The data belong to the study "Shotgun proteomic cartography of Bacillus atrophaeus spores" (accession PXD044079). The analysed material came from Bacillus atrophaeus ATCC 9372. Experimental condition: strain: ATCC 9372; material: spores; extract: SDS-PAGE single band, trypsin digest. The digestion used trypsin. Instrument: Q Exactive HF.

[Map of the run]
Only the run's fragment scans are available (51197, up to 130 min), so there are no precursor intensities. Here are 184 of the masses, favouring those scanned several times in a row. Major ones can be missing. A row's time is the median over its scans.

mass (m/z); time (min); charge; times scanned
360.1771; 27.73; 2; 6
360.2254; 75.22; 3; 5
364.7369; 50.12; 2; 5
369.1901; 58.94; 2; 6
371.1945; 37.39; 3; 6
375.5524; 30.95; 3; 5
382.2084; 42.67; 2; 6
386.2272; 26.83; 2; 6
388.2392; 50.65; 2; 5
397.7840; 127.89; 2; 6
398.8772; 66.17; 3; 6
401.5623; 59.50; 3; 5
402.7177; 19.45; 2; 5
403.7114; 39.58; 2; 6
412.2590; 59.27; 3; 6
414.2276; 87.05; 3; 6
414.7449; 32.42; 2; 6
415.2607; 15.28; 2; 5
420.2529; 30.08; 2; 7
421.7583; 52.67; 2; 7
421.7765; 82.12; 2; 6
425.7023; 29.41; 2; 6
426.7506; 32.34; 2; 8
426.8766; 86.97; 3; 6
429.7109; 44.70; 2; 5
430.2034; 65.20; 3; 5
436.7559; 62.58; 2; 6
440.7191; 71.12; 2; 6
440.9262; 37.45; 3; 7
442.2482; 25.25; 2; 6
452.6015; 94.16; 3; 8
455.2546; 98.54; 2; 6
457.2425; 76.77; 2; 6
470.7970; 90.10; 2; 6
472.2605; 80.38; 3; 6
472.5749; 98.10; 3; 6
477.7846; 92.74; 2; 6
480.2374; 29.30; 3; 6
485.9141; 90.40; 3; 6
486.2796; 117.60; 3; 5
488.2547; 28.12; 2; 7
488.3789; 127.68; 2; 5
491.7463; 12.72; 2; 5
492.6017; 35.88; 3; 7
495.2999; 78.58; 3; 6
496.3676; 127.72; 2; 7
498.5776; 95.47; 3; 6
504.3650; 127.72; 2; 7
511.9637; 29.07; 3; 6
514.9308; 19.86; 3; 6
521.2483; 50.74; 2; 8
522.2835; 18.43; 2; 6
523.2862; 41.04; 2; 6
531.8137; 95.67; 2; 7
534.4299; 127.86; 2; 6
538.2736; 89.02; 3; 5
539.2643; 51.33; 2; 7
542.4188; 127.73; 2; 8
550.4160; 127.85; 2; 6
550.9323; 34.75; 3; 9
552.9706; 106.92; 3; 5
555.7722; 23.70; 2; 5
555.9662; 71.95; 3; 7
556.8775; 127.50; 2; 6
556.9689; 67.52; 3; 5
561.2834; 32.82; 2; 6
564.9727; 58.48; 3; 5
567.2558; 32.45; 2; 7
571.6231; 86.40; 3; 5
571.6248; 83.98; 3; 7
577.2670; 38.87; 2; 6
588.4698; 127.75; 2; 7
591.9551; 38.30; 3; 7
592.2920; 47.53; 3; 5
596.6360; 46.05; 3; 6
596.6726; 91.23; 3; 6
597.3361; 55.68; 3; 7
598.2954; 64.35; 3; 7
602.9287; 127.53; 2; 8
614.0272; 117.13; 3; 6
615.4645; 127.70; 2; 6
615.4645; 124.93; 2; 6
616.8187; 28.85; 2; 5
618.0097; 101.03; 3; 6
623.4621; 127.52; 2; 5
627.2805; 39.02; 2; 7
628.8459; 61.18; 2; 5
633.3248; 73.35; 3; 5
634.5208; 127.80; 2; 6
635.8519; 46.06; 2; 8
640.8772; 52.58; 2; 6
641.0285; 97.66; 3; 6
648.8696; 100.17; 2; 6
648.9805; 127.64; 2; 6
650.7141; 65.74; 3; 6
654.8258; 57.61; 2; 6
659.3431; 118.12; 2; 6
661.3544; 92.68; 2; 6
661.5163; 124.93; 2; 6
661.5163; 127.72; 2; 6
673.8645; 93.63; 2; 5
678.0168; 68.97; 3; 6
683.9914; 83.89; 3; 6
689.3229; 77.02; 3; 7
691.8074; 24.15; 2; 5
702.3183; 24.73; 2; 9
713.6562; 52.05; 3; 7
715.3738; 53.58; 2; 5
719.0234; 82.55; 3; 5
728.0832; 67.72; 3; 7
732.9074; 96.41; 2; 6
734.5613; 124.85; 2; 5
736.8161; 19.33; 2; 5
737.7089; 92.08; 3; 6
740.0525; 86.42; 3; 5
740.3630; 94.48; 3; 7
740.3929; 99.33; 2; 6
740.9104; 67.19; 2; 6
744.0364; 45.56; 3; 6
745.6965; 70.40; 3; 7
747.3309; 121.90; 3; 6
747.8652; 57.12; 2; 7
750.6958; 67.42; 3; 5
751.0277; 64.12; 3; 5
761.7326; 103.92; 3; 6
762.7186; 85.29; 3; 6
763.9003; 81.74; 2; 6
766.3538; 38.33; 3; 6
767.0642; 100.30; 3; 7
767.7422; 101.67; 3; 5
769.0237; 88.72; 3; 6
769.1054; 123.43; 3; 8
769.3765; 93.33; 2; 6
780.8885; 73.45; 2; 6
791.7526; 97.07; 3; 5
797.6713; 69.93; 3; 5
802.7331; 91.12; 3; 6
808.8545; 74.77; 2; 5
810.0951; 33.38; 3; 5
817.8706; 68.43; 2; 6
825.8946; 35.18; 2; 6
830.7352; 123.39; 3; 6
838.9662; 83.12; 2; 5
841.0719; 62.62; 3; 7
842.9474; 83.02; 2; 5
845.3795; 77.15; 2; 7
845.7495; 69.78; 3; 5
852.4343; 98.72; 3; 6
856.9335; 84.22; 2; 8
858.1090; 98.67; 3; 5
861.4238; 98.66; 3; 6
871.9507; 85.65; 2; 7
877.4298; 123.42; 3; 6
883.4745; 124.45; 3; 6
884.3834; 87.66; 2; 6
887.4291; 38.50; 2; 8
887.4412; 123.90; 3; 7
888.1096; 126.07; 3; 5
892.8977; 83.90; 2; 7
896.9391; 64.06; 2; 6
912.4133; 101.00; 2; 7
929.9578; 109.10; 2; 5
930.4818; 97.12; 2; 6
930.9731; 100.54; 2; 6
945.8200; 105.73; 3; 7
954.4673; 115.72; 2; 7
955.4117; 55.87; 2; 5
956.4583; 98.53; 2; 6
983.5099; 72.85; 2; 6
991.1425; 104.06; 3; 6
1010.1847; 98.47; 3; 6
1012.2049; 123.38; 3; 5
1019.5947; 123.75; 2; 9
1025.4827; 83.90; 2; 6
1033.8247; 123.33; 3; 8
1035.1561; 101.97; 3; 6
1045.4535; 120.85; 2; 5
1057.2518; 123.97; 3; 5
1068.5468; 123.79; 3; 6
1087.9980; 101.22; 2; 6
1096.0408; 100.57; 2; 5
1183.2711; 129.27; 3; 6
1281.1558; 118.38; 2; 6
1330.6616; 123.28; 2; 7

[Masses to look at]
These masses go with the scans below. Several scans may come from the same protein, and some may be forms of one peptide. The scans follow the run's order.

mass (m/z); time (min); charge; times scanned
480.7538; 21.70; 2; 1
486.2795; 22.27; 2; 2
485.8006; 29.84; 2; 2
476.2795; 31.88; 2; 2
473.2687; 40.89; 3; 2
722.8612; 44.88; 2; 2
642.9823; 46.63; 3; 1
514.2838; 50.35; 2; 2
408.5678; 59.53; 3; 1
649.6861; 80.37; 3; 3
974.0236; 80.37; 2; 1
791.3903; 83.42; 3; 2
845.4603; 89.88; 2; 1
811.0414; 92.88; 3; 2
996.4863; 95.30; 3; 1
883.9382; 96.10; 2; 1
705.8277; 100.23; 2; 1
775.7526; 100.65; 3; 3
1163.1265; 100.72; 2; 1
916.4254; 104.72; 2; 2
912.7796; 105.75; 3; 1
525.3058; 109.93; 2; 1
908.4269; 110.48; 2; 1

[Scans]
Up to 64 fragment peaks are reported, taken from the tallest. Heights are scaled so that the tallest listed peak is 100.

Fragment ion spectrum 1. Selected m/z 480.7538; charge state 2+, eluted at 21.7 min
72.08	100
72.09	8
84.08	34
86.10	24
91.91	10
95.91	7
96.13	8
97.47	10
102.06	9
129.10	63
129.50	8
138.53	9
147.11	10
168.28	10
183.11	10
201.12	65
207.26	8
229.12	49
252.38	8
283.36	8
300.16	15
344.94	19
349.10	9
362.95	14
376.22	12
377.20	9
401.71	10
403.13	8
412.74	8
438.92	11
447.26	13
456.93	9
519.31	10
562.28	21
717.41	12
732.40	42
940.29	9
Ranked matches:
* VEAVDATQK | 0.99
Fragment matches:
m/z 72.08: V immonium
m/z 201.12: a2+
m/z 129.10: y1-H2O+
m/z 229.12: b2+
m/z 732.40: y7+
m/z 84.08: K-NH3 immonium
m/z 562.28: y5+
m/z 300.16: b3+
m/z 447.26: y4+
m/z 376.22: y3+
m/z 147.11: y1+
m/z 102.06: E immonium

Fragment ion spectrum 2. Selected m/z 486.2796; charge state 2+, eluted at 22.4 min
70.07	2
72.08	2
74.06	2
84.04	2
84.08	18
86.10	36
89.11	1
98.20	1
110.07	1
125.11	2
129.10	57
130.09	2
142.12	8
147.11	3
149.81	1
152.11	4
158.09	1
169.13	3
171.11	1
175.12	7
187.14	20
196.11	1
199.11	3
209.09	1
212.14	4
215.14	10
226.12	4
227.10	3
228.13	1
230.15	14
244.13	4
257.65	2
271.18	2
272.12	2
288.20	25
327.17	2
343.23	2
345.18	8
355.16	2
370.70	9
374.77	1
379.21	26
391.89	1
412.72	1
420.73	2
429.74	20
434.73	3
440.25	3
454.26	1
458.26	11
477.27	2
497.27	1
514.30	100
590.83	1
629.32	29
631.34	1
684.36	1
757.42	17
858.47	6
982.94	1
Ranked matches:
* LTKDPELR | 0.99
Fragment matches:
m/z 514.30: y4+
m/z 86.10: L/I immonium
m/z 629.32: y5+
m/z 379.21: y6++
m/z 288.20: y2+
m/z 187.14: a2+
m/z 429.74: y7++
m/z 84.08: K-NH3 immonium
m/z 757.42: y6+
m/z 230.15: int TK
m/z 458.26: b4+
m/z 215.14: b2+
m/z 370.70: y6-NH3++
m/z 345.18: int TKD
m/z 175.12: y1+
m/z 858.47: y7+
m/z 244.13: int KD
m/z 212.14: int TK-H2O
m/z 227.10: int PE
m/z 440.25: b4-H2O+
m/z 199.11: int PE-CO
m/z 477.27: prec-H2O++
m/z 343.23: b3+
m/z 74.06: T immonium
m/z 84.04: E-H2O immonium
m/z 420.73: y7-H2O++
m/z 257.65: y4++
m/z 271.18: y2-NH3+
m/z 70.07: P immonium
m/z 327.17: int TKD-H2O
m/z 209.09: int PE-H2O
m/z 158.09: y1-NH3+
m/z 497.27: y4-NH3+

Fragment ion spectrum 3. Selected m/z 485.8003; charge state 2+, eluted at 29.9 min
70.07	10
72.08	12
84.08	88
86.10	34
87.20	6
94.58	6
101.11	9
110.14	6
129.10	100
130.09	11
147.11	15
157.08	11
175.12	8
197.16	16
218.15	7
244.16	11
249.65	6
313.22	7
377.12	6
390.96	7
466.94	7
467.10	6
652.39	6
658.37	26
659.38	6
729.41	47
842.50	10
Ranked matches:
* KIAPELTAK | 0.99
Fragment matches:
m/z 129.10: y1-H2O+
m/z 84.08: K-NH3 immonium
m/z 729.41: y7+
m/z 86.10: L/I immonium
m/z 658.37: y6+
m/z 147.11: y1+
m/z 130.09: y1-NH3+
m/z 70.07: P immonium
m/z 842.50: y8+
m/z 101.11: a1+
m/z 218.15: y2+
m/z 313.22: b3+

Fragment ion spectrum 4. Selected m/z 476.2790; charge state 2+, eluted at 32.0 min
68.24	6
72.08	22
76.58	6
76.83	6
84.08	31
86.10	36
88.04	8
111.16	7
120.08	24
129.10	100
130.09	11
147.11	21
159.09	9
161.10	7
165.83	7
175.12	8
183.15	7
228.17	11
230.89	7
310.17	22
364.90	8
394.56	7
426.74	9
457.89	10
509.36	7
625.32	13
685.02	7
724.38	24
Ranked matches:
* VKVLSDYK | 0.99
Fragment matches:
m/z 129.10: y1-H2O+
m/z 86.10: L/I immonium
m/z 84.08: K-NH3 immonium
m/z 724.38: y6+
m/z 310.17: y2+
m/z 72.08: V immonium
m/z 147.11: y1+
m/z 625.32: y5+
m/z 228.17: b2+
m/z 130.09: y1-NH3+
m/z 426.74: y7++
m/z 88.04: D immonium

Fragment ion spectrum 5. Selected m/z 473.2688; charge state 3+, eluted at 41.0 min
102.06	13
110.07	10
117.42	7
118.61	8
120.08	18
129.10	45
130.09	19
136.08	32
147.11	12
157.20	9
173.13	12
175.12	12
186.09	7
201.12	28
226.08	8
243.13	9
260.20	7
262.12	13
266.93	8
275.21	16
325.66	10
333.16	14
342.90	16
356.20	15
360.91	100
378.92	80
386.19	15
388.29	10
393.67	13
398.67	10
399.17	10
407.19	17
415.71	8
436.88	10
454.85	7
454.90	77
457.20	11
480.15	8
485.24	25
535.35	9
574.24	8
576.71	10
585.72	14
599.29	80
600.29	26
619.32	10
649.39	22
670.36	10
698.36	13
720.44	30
Ranked matches:
* RQAENVANFLKK | 0.99
Fragment matches:
m/z 599.29: b5+
m/z 129.10: y1-H2O+
m/z 720.44: y6+
m/z 485.24: b4+
m/z 649.39: y5+
m/z 130.09: y1-NH3+
m/z 120.08: F immonium
m/z 275.21: y2+
m/z 356.20: b3+
m/z 333.16: int ANF
m/z 698.36: b6+
m/z 102.06: E immonium
m/z 147.11: y1+
m/z 388.29: y3+
m/z 670.36: a6+
m/z 243.13: b4++
m/z 535.35: y4+

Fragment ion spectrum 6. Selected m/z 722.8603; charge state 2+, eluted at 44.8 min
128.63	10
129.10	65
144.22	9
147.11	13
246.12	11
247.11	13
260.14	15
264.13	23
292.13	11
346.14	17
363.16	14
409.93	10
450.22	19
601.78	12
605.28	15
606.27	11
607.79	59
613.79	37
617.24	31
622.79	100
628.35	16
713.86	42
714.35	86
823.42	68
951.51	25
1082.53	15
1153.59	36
Ranked matches:
* QYAMKPYISSEK | 0.99
Fragment matches:
m/z 714.35: prec-NH3++
m/z 823.42: y7+
m/z 129.10: y1-H2O+
m/z 713.86: prec-H2O++
m/z 1153.59: y10+
m/z 951.51: y8+
m/z 264.13: a2+
m/z 450.22: y4+
m/z 346.14: b3-NH3+
m/z 1082.53: b9+
m/z 605.28: b5-NH3+
m/z 260.14: int MK
m/z 363.16: b3+
m/z 147.11: y1+
m/z 292.13: b2+

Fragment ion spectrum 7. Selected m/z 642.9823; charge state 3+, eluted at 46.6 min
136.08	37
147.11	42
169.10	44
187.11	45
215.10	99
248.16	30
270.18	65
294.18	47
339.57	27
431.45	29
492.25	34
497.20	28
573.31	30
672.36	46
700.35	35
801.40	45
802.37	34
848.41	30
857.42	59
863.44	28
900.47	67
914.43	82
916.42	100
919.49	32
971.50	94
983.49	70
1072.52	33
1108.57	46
Ranked matches:
* VDANQYQHAVESSHITK | 0.99
Fragment matches:
m/z 215.10: b2+
m/z 971.50: y9+
m/z 914.43: y16++
m/z 900.47: y8+
m/z 672.36: y6+
m/z 1108.57: y10+
m/z 187.11: a2+
m/z 801.40: y7+
m/z 147.11: y1+
m/z 136.08: Y immonium
m/z 700.35: y12++
m/z 248.16: y2+
m/z 848.41: y15-NH3++

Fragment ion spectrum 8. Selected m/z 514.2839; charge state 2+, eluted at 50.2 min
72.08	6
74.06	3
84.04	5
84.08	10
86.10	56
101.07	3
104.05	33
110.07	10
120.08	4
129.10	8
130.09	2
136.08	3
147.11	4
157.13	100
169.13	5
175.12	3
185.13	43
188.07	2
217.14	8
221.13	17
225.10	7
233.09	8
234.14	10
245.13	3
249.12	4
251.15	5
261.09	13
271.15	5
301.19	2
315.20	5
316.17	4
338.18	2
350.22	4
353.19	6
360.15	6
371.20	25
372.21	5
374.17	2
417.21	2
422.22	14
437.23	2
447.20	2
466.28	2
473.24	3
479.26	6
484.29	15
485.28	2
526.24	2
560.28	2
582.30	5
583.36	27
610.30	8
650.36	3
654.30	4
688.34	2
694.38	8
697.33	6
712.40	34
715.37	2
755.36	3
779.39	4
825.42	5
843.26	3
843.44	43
Ranked matches:
* ALMEVLHSK | 0.99
Fragment matches:
m/z 157.13: a2+
m/z 86.10: L/I immonium
m/z 185.13: b2+
m/z 843.44: y7+
m/z 712.40: y6+
m/z 104.05: M immonium
m/z 583.36: y5+
m/z 371.20: y3+
m/z 484.29: y4+
m/z 422.22: y7++
m/z 261.09: int ME
m/z 110.07: H immonium
m/z 234.14: y2+
m/z 84.08: K-NH3 immonium
m/z 233.09: int ME-CO
m/z 694.38: y6-H2O+
m/z 129.10: y1-H2O+
m/z 217.14: int LM-CO
m/z 225.10: int HS
m/z 72.08: V immonium
m/z 353.19: y3-H2O+
m/z 479.26: int EVLH
m/z 825.42: y7-H2O+
m/z 84.04: E-H2O immonium
m/z 251.15: int LH
m/z 350.22: int VLH
m/z 147.11: y1+
m/z 316.17: b3+
m/z 245.13: int LM
m/z 473.24: int LMEV
m/z 466.28: y4-H2O+
m/z 338.18: int LHS
m/z 130.09: y1-NH3+
m/z 374.17: int LME

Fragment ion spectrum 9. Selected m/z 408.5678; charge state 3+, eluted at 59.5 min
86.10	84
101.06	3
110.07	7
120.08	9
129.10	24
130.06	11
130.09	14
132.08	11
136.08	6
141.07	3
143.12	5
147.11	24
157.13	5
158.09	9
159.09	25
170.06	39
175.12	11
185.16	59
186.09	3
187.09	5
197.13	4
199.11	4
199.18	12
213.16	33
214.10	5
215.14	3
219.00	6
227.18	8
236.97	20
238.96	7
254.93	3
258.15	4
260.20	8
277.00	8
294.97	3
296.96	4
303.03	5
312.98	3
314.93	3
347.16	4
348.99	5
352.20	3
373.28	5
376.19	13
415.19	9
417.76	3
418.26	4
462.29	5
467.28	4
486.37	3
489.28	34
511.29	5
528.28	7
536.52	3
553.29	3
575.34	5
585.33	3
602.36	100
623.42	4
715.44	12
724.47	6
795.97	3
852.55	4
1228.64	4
Ranked matches:
* WNAQTHILLK | 0.99
Fragment matches:
m/z 86.10: L/I immonium
m/z 159.09: W immonium
m/z 147.11: y1+
m/z 129.10: y1-H2O+
m/z 130.09: y1-NH3+
m/z 415.19: int NAQT
m/z 260.20: y2+
m/z 110.07: H immonium
m/z 724.47: y6+
m/z 373.28: y3+
m/z 462.29: y8++
m/z 418.26: y7-NH3++
m/z 623.42: y5+
m/z 417.76: y7-H2O++
m/z 486.37: y4+
m/z 352.20: int THI

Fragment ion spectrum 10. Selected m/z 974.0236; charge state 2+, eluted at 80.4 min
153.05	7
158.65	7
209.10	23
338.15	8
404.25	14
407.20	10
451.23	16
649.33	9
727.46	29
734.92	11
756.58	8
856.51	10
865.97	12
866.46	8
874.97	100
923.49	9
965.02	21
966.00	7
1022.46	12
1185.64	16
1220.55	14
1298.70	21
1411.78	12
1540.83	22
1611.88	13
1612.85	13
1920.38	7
Ranked matches:
* TPHAEILEEAEPLLKEK | 0.99
Fragment matches:
m/z 874.97: y15++
m/z 727.46: y6+
m/z 209.10: int HA
m/z 1540.83: y13+
m/z 1298.70: y11+
m/z 965.02: prec-H2O++
m/z 1185.64: y10+
m/z 451.23: int HAEI
m/z 1220.55: b11+
m/z 404.25: y3+
m/z 1611.88: y14+
m/z 1411.78: y12+
m/z 865.97: y15-H2O++
m/z 856.51: y7+
m/z 407.20: b4+
m/z 923.49: y16++
m/z 649.33: b6+
m/z 866.46: y15-NH3++
m/z 338.15: int HAE

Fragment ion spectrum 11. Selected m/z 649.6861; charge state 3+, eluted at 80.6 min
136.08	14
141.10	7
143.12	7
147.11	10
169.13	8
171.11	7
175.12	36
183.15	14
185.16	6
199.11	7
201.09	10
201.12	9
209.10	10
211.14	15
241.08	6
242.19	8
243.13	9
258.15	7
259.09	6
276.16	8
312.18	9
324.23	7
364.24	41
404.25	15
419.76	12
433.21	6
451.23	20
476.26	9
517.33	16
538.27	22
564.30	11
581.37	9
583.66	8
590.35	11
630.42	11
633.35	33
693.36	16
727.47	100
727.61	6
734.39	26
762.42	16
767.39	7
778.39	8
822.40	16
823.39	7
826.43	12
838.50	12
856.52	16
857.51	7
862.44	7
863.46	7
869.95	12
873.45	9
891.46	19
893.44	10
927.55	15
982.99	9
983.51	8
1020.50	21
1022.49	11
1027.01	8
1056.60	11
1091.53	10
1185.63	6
Same neutral mass as scan 10, at another charge and at about the same time. Shared peaks include scan 10's y3+, y6+, y7+ and y10+.
Ranked matches:
* TPHAEILEEAEPLLKEK | 0.99
Fragment matches:
m/z 727.47: y6+
m/z 364.24: y6++
m/z 1020.50: b9+
m/z 451.23: int HAEI
m/z 891.46: b8+
m/z 517.33: y4+
m/z 762.42: b7+
m/z 856.52: y7+
m/z 404.25: y3+
m/z 211.14: int PL
m/z 927.55: y8+
m/z 183.15: int PL-CO
m/z 838.50: y7-H2O+
m/z 419.76: y7-H2O++
m/z 1056.60: y9+
m/z 630.42: y5+
m/z 147.11: y1+
m/z 1091.53: b10+
m/z 209.10: int HA
m/z 201.09: int AE
m/z 243.13: int EI
m/z 873.45: b8-H2O+
m/z 276.16: y2+
m/z 242.19: int LK
m/z 863.46: a8+
m/z 171.11: a2+
m/z 258.15: y2-H2O+
m/z 324.23: int PLL
m/z 199.11: b2+
m/z 241.08: int EE-H2O
m/z 1185.63: y10+
m/z 259.09: int EE

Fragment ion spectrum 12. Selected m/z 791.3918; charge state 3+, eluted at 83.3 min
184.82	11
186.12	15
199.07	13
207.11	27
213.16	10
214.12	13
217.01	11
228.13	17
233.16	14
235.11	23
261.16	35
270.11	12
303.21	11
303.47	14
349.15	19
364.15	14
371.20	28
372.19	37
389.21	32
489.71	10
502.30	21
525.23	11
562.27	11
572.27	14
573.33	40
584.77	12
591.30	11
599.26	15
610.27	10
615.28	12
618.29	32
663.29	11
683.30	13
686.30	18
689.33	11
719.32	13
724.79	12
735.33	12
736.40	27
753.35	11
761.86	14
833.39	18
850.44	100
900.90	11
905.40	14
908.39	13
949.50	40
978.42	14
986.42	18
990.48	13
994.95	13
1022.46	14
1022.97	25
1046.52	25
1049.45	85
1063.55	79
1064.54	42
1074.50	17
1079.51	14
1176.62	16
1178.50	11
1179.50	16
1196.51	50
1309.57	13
Ranked matches:
* AYENKEGDAAFINVNYAIQNK | 0.99
Fragment matches:
m/z 850.44: y7+
m/z 1049.45: b10+
m/z 1063.55: y9+
m/z 1196.51: b11+
m/z 949.50: y8+
m/z 573.33: y5+
m/z 372.19: y3-NH3+
m/z 261.16: y2+
m/z 389.21: y3+
m/z 371.20: y3-H2O+
m/z 736.40: y6+
m/z 207.11: a2+
m/z 1046.52: y9-NH3+
m/z 235.11: b2+
m/z 502.30: y4+
m/z 349.15: int NYA
m/z 228.13: int IN
m/z 1176.62: y10+
m/z 1179.50: b11-NH3+
m/z 186.12: int NV-CO
m/z 978.42: b9+
m/z 364.15: b3+
m/z 761.86: b14++
m/z 214.12: int NV
m/z 735.33: b6+
m/z 753.35: b14-NH3++
m/z 1178.50: b11-H2O+
m/z 525.23: b10++
m/z 489.71: b9++

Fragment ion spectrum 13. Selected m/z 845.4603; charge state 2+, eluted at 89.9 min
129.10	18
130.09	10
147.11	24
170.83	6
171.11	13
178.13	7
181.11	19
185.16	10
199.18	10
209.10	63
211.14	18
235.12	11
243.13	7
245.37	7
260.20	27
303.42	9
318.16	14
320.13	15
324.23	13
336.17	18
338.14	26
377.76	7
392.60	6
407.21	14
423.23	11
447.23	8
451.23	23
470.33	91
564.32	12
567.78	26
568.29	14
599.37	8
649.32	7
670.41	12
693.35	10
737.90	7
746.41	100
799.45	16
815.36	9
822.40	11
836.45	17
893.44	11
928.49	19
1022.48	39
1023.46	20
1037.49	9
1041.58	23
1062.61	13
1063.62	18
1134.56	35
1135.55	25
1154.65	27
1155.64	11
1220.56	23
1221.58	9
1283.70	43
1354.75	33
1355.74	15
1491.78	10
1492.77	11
Relative to scan 10, the neutral mass is about 257.13 Da lighter. Shared peaks include that scan's b4+, b6+ and b11+. Shifted by that mass: that scan's y6+ to 470.33 (y4+ here), y7+ to 599.37 (y5+ here), y10+ to 928.49 (y8+ here), y11+ to 1041.58 (y9+ here), y12+ to 1154.65 (y10+ here).
Ranked matches:
* TPHAEILEEAEPLLK | 0.99
Fragment matches:
m/z 746.41: y13++
m/z 470.33: y4+
m/z 209.10: int HA
m/z 1283.70: y11+
m/z 1354.75: y12+
m/z 1154.65: y10+
m/z 260.20: y2+
m/z 338.14: int HAE
m/z 147.11: y1+
m/z 1220.56: b11+
m/z 1041.58: y9+
m/z 451.23: int HAEI
m/z 181.11: int HA-CO
m/z 928.49: y8+
m/z 129.10: y1-H2O+
m/z 211.14: int PL
m/z 336.17: b3+
m/z 836.45: prec-H2O++
m/z 799.45: y7+
m/z 320.13: int HAE-H2O
m/z 407.21: b4+
m/z 318.16: b3-H2O+
m/z 324.23: int PLL
m/z 171.11: a2+
m/z 670.41: y6+
m/z 235.12: int PH
m/z 130.09: y1-NH3+
m/z 1491.78: y13+
m/z 599.37: y5+
m/z 737.90: y13-NH3++
m/z 243.13: int EI
m/z 649.32: b6+

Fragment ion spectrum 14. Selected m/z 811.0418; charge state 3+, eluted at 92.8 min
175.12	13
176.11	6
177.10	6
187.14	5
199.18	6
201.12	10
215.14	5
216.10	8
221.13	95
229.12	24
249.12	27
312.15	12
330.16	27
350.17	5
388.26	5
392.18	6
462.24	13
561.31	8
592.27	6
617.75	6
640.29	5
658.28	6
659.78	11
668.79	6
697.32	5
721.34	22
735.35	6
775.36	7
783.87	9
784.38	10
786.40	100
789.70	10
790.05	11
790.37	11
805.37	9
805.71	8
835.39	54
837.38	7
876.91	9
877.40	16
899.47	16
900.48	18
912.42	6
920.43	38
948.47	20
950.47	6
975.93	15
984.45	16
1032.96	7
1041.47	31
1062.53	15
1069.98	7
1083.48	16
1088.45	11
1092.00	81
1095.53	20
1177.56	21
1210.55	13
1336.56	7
Ranked matches:
* TFTNQSGEREADFINC(cam)VTWR | 0.99
Fragment matches:
m/z 221.13: a2+
m/z 1092.00: y18++
m/z 835.39: y6+
m/z 920.43: y15++
m/z 1041.47: y17++
m/z 249.12: b2+
m/z 721.34: y5+
m/z 948.47: y7+
m/z 1095.53: y8+
m/z 1083.48: y18-NH3++
m/z 984.45: y16++
m/z 975.93: y16-NH3++
m/z 1210.55: y9+
m/z 175.12: y1+
m/z 462.24: y3+
m/z 659.78: b12-H2O++
m/z 201.12: int VT
m/z 805.37: prec-NH3+++
m/z 876.91: y14++
m/z 783.87: y12++
m/z 216.10: int TN
m/z 561.31: y4+
m/z 1336.56: b12+
m/z 775.36: y12-NH3++
m/z 1032.96: y17-NH3++
m/z 668.79: b12++
m/z 592.27: b5+
m/z 697.32: y11-NH3++
m/z 350.17: b3+

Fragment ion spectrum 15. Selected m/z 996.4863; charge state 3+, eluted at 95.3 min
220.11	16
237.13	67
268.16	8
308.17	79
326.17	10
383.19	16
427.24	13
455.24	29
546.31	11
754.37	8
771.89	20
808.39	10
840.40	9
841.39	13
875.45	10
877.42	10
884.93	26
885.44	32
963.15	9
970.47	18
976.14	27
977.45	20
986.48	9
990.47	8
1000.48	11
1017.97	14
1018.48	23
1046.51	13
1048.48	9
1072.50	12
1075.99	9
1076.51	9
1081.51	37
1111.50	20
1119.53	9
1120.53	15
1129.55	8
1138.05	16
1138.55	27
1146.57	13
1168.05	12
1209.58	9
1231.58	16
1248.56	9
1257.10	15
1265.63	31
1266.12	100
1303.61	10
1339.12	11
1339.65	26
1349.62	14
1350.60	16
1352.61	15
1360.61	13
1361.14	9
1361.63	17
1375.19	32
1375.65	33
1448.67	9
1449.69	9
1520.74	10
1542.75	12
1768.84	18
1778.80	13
Ranked matches:
* GPIDGSWIYTEPEPYHVNGETVHVYK | 0.90
Fragment matches:
m/z 1266.12: y21-NH3++
m/z 1081.51: y18++
m/z 885.44: y15++ isotope
m/z 1265.63: y11-NH3+
m/z 1138.55: y19++ isotope
m/z 884.93: y15++
m/z 1339.65: b24++
m/z 771.89: y13++
m/z 1768.84: y15+
m/z 383.19: b4+
m/z 1138.05: y19++
m/z 1046.51: y9+
m/z 1360.61: y23++
m/z 1072.50: b10-H2O+
m/z 1542.75: y13+
m/z 546.31: y4+
m/z 326.17: int PID
m/z 808.39: b8-H2O+
m/z 875.45: y7+
m/z 1048.48: b19-NH3++
m/z 1129.55: y19-NH3++
m/z 268.16: b3+
m/z 990.47: prec-H2O+++

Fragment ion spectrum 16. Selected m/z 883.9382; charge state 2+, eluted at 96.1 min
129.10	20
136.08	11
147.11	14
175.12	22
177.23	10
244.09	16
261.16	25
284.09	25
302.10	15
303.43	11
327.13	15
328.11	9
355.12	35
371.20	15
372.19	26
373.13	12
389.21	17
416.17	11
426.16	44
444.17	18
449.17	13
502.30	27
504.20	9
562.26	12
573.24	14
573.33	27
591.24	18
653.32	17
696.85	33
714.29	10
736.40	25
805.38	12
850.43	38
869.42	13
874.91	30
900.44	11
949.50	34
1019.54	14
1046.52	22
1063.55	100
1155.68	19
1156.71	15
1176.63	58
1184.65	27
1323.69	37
Compared with scan 12, this peptide measures about 605.29 Da lighter. The peaks in common include that scan's y3+, y4+, y5+, y6+, y7+, y8+, y9+ and y10+. Moved by the same mass: that scan's b9+ to 373.13 (b4+ here), b10+ to 444.17 (b5+ here).
Ranked matches:
* EGDAAFINVNYAIQNK | 0.99
Fragment matches:
m/z 1063.55: y9+
m/z 1176.63: y10+
m/z 426.16: b5-H2O+
m/z 850.43: y7+
m/z 1323.69: y11+
m/z 355.12: b4-H2O+
m/z 949.50: y8+
m/z 502.30: y4+
m/z 573.33: y5+
m/z 372.19: y3-NH3+
m/z 261.16: y2+
m/z 736.40: y6+
m/z 284.09: b3-H2O+
m/z 1046.52: y9-NH3+
m/z 129.10: y1-H2O+
m/z 591.24: b6+
m/z 444.17: b5+
m/z 389.21: y3+
m/z 244.09: int GDA
m/z 371.20: y3-H2O+
m/z 302.10: b3+
m/z 573.24: b6-H2O+
m/z 147.11: y1+
m/z 373.13: b4+
m/z 136.08: Y immonium
m/z 416.17: a5+

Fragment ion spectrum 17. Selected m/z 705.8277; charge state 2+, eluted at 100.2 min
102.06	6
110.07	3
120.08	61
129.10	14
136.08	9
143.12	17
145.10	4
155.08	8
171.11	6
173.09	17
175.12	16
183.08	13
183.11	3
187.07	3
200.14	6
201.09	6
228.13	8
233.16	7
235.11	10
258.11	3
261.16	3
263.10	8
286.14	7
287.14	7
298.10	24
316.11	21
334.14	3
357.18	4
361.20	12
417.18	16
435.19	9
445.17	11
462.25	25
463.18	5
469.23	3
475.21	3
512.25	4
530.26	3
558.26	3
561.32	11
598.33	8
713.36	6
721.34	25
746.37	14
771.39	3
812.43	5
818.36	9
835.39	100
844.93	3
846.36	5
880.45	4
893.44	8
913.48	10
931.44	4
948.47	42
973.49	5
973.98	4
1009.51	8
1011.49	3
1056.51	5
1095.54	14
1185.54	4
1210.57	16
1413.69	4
Compared with scan 14, this peptide measures about 1020.46 Da lighter. Recurring here: that scan's y1+, y3+, y4+, y5+, y6+, y7+, y8+ and y9+.
Ranked matches:
* EADFINC(cam)VTWR | 0.99
Fragment matches:
m/z 835.39: y6+
m/z 120.08: F immonium
m/z 948.47: y7+
m/z 721.34: y5+
m/z 462.25: y3+
m/z 298.10: b3-H2O+
m/z 316.11: b3+
m/z 173.09: a2+
m/z 1210.57: y9+
m/z 175.12: y1+
m/z 1095.54: y8+
m/z 183.08: b2-H2O+
m/z 361.20: y2+
m/z 445.17: b4-H2O+
m/z 561.32: y4+
m/z 235.11: int DF-CO
m/z 435.19: a4+
m/z 818.36: y6-NH3+
m/z 228.13: int IN
m/z 263.10: int DF
m/z 233.16: int FI-CO
m/z 102.06: a1+
m/z 200.14: int IN-CO
m/z 201.09: b2+
m/z 463.18: b4+
m/z 931.44: y7-NH3+
m/z 261.16: int FI
m/z 187.07: int AD
m/z 558.26: b5-H2O+
m/z 334.14: int ADF
Looks chimeric with: GLDAAFKDEQKTVDFYLR/3 at m/z 706.03, with b2+ 171.11, b3+ 286.14, b4+ 357.18, y4+ 598.33, y5+ 713.36, y6+ 812.43, y7+ 913.48

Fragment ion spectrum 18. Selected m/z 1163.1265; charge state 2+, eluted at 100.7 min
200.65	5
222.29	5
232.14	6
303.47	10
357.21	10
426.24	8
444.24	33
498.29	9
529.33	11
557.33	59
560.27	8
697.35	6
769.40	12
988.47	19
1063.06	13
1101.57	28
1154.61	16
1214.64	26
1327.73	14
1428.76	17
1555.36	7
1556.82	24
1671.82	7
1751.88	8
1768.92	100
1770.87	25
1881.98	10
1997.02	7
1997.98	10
Ranked matches:
* SLKDLPDGATIILTNNVAEQGR | 0.99
Fragment matches:
m/z 1768.92: y17+
m/z 557.33: b5+
m/z 444.24: b4+
m/z 1101.57: y10+
m/z 1214.64: y11+
m/z 1556.82: y15+
m/z 988.47: y9+
m/z 1428.76: y13+
m/z 1154.61: prec-NH3++
m/z 1327.73: y12+
m/z 1063.06: y20++
m/z 769.40: b7+
m/z 529.33: a5+
m/z 357.21: int LKD
m/z 1881.98: y18+
m/z 1751.88: y17-NH3+
m/z 560.27: y5+
m/z 426.24: b4-H2O+
m/z 1997.02: y19+
m/z 1671.82: y16+
m/z 232.14: y2+

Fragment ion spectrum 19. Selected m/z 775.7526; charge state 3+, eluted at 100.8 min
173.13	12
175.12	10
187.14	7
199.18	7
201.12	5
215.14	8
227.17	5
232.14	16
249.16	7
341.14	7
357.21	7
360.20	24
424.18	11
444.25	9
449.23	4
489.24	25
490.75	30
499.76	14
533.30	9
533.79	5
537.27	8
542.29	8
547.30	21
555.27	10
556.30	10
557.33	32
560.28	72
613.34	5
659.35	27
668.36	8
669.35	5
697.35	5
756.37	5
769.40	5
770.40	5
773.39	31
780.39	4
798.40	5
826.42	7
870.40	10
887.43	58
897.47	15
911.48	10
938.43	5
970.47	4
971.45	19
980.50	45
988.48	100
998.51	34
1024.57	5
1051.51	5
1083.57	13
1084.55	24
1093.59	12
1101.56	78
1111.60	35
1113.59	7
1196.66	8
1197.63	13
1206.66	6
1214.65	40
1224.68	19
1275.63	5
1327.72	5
Same neutral mass as scan 18, in a different charge state and at about the same time. The peaks in common include that scan's b4+, b5+, b7+, y2+, y5+, y9+, y10+ and y11+.
Ranked matches:
* SLKDLPDGATIILTNNVAEQGR | 0.99
Fragment matches:
m/z 988.48: y9+
m/z 1101.56: y10+
m/z 560.28: y5+
m/z 887.43: y8+
m/z 980.50: b10-H2O+
m/z 1214.65: y11+
m/z 1111.60: b11+
m/z 998.51: b10+
m/z 557.33: b5+
m/z 773.39: y7+
m/z 490.75: b10-H2O++
m/z 659.35: y6+
m/z 489.24: y4+
m/z 360.20: y3+
m/z 1084.55: y10-NH3+
m/z 547.30: b11-H2O++
m/z 971.45: y9-NH3+
m/z 1224.68: b12+
m/z 232.14: y2+
m/z 897.47: b9+
m/z 499.76: b10++
m/z 1093.59: b11-H2O+
m/z 173.13: a2+
m/z 870.40: y8-NH3+
m/z 555.27: int PDGATI
m/z 556.30: b11++
m/z 175.12: y1+
m/z 444.25: b4+
m/z 215.14: int TI
m/z 187.14: int TI-CO
m/z 199.18: int II-CO
m/z 341.14: int PDGA
m/z 357.21: int LKD
m/z 826.42: b8+
m/z 227.17: int II
m/z 770.40: y15-NH3++
m/z 201.12: b2+
m/z 769.40: b7+
m/z 970.47: y9-H2O+
m/z 449.23: b9++

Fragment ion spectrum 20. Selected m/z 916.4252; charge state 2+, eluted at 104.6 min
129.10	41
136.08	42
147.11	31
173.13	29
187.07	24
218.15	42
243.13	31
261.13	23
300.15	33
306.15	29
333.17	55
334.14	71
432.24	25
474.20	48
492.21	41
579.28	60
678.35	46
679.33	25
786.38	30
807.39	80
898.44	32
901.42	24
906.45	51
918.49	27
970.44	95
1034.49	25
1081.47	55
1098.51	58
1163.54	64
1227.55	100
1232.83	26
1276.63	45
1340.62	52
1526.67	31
Ranked matches:
* SAFGELEQYEVM(ox)VDAK | 0.99
Fragment matches:
m/z 1227.55: y10+
m/z 970.44: y8+
m/z 807.39: y7+
m/z 334.14: int FGE
m/z 579.28: y5+
m/z 1098.51: y9+
m/z 1081.47: y9-NH3+
m/z 333.17: y3+
m/z 1340.62: y11+
m/z 906.45: y8-CH4SO+
m/z 474.20: b5-H2O+
m/z 678.35: y6+
m/z 136.08: Y immonium
m/z 218.15: y2+
m/z 492.21: b5+
m/z 129.10: y1-H2O+
m/z 300.15: int GEL
m/z 243.13: int EL
m/z 1526.67: y13+
m/z 147.11: y1+
m/z 306.15: b3+
m/z 432.24: y4+
m/z 187.07: int GE

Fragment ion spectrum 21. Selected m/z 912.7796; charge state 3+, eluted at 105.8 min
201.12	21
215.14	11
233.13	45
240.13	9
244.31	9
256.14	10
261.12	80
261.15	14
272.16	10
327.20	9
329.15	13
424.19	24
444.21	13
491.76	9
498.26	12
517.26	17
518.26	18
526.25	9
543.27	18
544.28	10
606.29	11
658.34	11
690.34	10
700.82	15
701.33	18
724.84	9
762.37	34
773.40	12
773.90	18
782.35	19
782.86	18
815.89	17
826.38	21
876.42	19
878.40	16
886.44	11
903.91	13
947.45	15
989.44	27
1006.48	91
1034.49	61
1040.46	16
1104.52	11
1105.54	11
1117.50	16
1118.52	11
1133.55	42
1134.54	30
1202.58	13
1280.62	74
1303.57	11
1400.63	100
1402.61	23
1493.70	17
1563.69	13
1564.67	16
Ranked matches:
* SLAEKEIDANFFQHVPYLDQENK picked at isotope +1 | 0.80
* SLAEKEIDAN(deam)FFQHVPYLDQENK | 0.05
Fragment matches (top candidate):
m/z 1006.48: y8+
m/z 989.44: y8-NH3+
m/z 201.12: b2+
m/z 518.26: y4+
m/z 815.89: b14++
m/z 1493.70: b13+
m/z 261.15: y2+
m/z 1105.54: y9+
m/z 658.34: b6+
m/z 886.44: b8+
m/z 544.28: y9-H2O++
m/z 272.16: b3+
m/z 256.14: b5-H2O++

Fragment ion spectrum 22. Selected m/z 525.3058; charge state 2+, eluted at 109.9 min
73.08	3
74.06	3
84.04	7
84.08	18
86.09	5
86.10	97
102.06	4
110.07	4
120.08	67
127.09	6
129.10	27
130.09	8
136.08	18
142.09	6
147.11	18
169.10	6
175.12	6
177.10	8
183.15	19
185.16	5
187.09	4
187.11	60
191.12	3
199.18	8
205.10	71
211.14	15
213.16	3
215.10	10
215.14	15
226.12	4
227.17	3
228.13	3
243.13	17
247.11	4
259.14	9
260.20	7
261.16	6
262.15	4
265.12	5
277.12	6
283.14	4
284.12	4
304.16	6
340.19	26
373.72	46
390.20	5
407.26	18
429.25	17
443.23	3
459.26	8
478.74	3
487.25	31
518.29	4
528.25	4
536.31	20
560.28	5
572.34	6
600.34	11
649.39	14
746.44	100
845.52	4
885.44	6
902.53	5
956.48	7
Ranked matches:
* FGVPIEFLK | 0.99
Fragment matches:
m/z 746.44: y6+
m/z 86.10: L/I immonium
m/z 205.10: b2+
m/z 120.08: F immonium
m/z 373.72: y6++
m/z 487.25: int PIEF
m/z 129.10: y1-H2O+
m/z 340.19: int PIE
m/z 536.31: y4+
m/z 183.15: int PI-CO
m/z 147.11: y1+
m/z 407.26: y3+
m/z 84.08: K-NH3 immonium
m/z 243.13: int IE
m/z 211.14: int PI
m/z 215.14: int IE-CO
m/z 649.39: y5+
m/z 600.34: int PIEFL
m/z 177.10: a2+
m/z 130.09: y1-NH3+
m/z 260.20: y2+
m/z 84.04: E-H2O immonium
m/z 304.16: b3+
m/z 277.12: int EF
m/z 902.53: y8+
m/z 390.20: int IEF
m/z 102.06: E immonium
m/z 518.29: y4-H2O+
m/z 187.09: b2-H2O+
m/z 845.52: y7+

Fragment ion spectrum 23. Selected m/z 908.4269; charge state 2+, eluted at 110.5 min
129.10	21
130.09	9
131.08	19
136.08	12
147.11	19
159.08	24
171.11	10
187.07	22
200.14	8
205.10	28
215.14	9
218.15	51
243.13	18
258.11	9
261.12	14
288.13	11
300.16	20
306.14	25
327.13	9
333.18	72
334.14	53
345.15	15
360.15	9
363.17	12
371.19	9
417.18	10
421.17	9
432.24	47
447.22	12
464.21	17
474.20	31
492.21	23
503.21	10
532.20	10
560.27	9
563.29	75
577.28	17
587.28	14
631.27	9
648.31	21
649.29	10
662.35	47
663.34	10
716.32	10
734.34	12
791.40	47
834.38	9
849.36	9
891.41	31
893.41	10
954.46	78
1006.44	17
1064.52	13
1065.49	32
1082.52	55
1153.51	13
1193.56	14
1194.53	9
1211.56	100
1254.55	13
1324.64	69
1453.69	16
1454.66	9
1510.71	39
Relative to scan 20, this peptide measures about 16.00 Da lighter. Shared peaks include scan 20's b3+, b5+, y1+, y2+, y3+ and y4+. Shifted by that mass: that scan's y5+ to 563.29, y6+ to 662.35, y7+ to 791.40, y8+ to 954.46, y9+ to 1082.52.
Ranked matches:
* SAFGELEQYEVMVDAK | 0.99
Fragment matches:
m/z 1211.56: y10+
m/z 954.46: y8+
m/z 563.29: y5+
m/z 333.18: y3+
m/z 1324.64: y11+
m/z 1082.52: y9+
m/z 334.14: int FGE
m/z 218.15: y2+
m/z 662.35: y6+
m/z 432.24: y4+
m/z 791.40: y7+
m/z 1510.71: y13+
m/z 1065.49: y9-NH3+
m/z 474.20: b5-H2O+
m/z 205.10: int FG
m/z 306.14: b3+
m/z 159.08: b2+
m/z 492.21: b5+
m/z 187.07: int GE
m/z 129.10: y1-H2O+
m/z 300.16: int GEL
m/z 131.08: a2+
m/z 147.11: y1+
m/z 243.13: int EL
m/z 1453.69: y12+
m/z 345.15: b4-H2O+
m/z 1193.56: y10-H2O+
m/z 587.28: b6-H2O+
m/z 1064.52: y9-H2O+
m/z 136.08: Y immonium
m/z 447.22: int FGEL
m/z 363.17: b4+
m/z 734.34: b7+
m/z 288.13: b3-H2O+
m/z 716.32: b7-H2O+
m/z 417.18: int MVDA
m/z 421.17: int EQY
m/z 130.09: y1-NH3+
m/z 215.14: int EL-CO
m/z 1194.53: y10-NH3+
m/z 371.19: int LEQ
m/z 258.11: int EQ
m/z 200.14: y2-H2O+

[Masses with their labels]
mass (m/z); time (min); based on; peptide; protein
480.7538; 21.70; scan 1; VEAVDATQK; Lipoprotein (A0ABN3ZES5)
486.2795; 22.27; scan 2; LTKDPELR; Single-stranded DNA-binding protein (A0ABM5M319)
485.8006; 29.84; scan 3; KIAPELTAK; Lipoprotein (A0ABN3ZES5)
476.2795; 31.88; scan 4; VKVLSDYK; Lipoprotein (A0ABN3ZES5)
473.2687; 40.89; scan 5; RQAENVANFLKK; Single-stranded DNA-binding protein (A0ABM5M319)
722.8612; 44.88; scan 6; QYAMKPYISSEK; YtzB (A0ABM5M0D2)
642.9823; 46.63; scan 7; VDANQYQHAVESSHITK; Glycosyl transferase (General stress protein) (A0ABM5M2L6)
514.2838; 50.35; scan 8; ALMEVLHSK; Lipoprotein (A0ABN3ZES5)
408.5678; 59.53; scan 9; WNAQTHILLK; Glycosyl transferase (General stress protein) (A0ABM5M2L6)
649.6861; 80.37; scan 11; TPHAEILEEAEPLLKEK; Lipoprotein (A0ABN3ZES5)
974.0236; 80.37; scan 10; TPHAEILEEAEPLLKEK; Lipoprotein (A0ABN3ZES5)
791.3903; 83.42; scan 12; AYENKEGDAAFINVNYAIQNK; Lipoprotein (A0ABN3ZES5)
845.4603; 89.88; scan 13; TPHAEILEEAEPLLK; Lipoprotein (A0ABN3ZES5)
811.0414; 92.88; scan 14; TFTNQSGEREADFINC(cam)VTWR; Single-stranded DNA-binding protein (A0ABM5M319)
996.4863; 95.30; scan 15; GPIDGSWIYTEPEPYHVNGETVHVYK; YtzB (A0ABM5M0D2)
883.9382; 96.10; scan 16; EGDAAFINVNYAIQNK; Lipoprotein (A0ABN3ZES5)
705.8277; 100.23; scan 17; EADFINC(cam)VTWR; Single-stranded DNA-binding protein (A0ABM5M319)
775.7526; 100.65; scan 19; SLKDLPDGATIILTNNVAEQGR; Lipoprotein (A0ABN3ZES5)
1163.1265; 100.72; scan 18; SLKDLPDGATIILTNNVAEQGR; Lipoprotein (A0ABN3ZES5)
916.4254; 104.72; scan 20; SAFGELEQYEVM(ox)VDAK; YtzB (A0ABM5M0D2)
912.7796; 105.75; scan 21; SLAEKEIDANFFQHVPYLDQENK picked at isotope +1 (uncertain); Lipoprotein (A0ABN3ZES5)
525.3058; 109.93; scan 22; FGVPIEFLK; Glycosyl transferase (General stress protein) (A0ABM5M2L6)
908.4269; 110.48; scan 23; SAFGELEQYEVMVDAK; YtzB (A0ABM5M0D2)

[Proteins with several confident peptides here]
- Scans 1, 3, 4, 8, 10, 11, 12, 13, 16, 18, 19 and 21: 10 peptides of Lipoprotein (BATR1942_14285, A0ABN3ZES5). These scans cover residues 38-54, 60-67, 72-94, 121-142, 159-167, 180-209 and 245-253 of its 272 residues.
- Scans 2, 5, 14 and 17: 4 peptides of Single-stranded DNA-binding protein (BATR1942_18525, A0ABM5M319). These scans cover residues 11-18 and 36-67 of its 171 residues.
- Scans 6, 15, 20 and 23: 3 peptides of YtzB (BATR1942_12740, A0ABM5M0D2). These scans cover residues 22-33, 46-71 and 77-92 of its 105 residues.
- Scans 7, 9 and 22: 3 peptides of Glycosyl transferase (General stress protein) (BATR1942_17150, A0ABM5M2L6). These scans cover residues 62-87 and 214-223 of its 286 residues.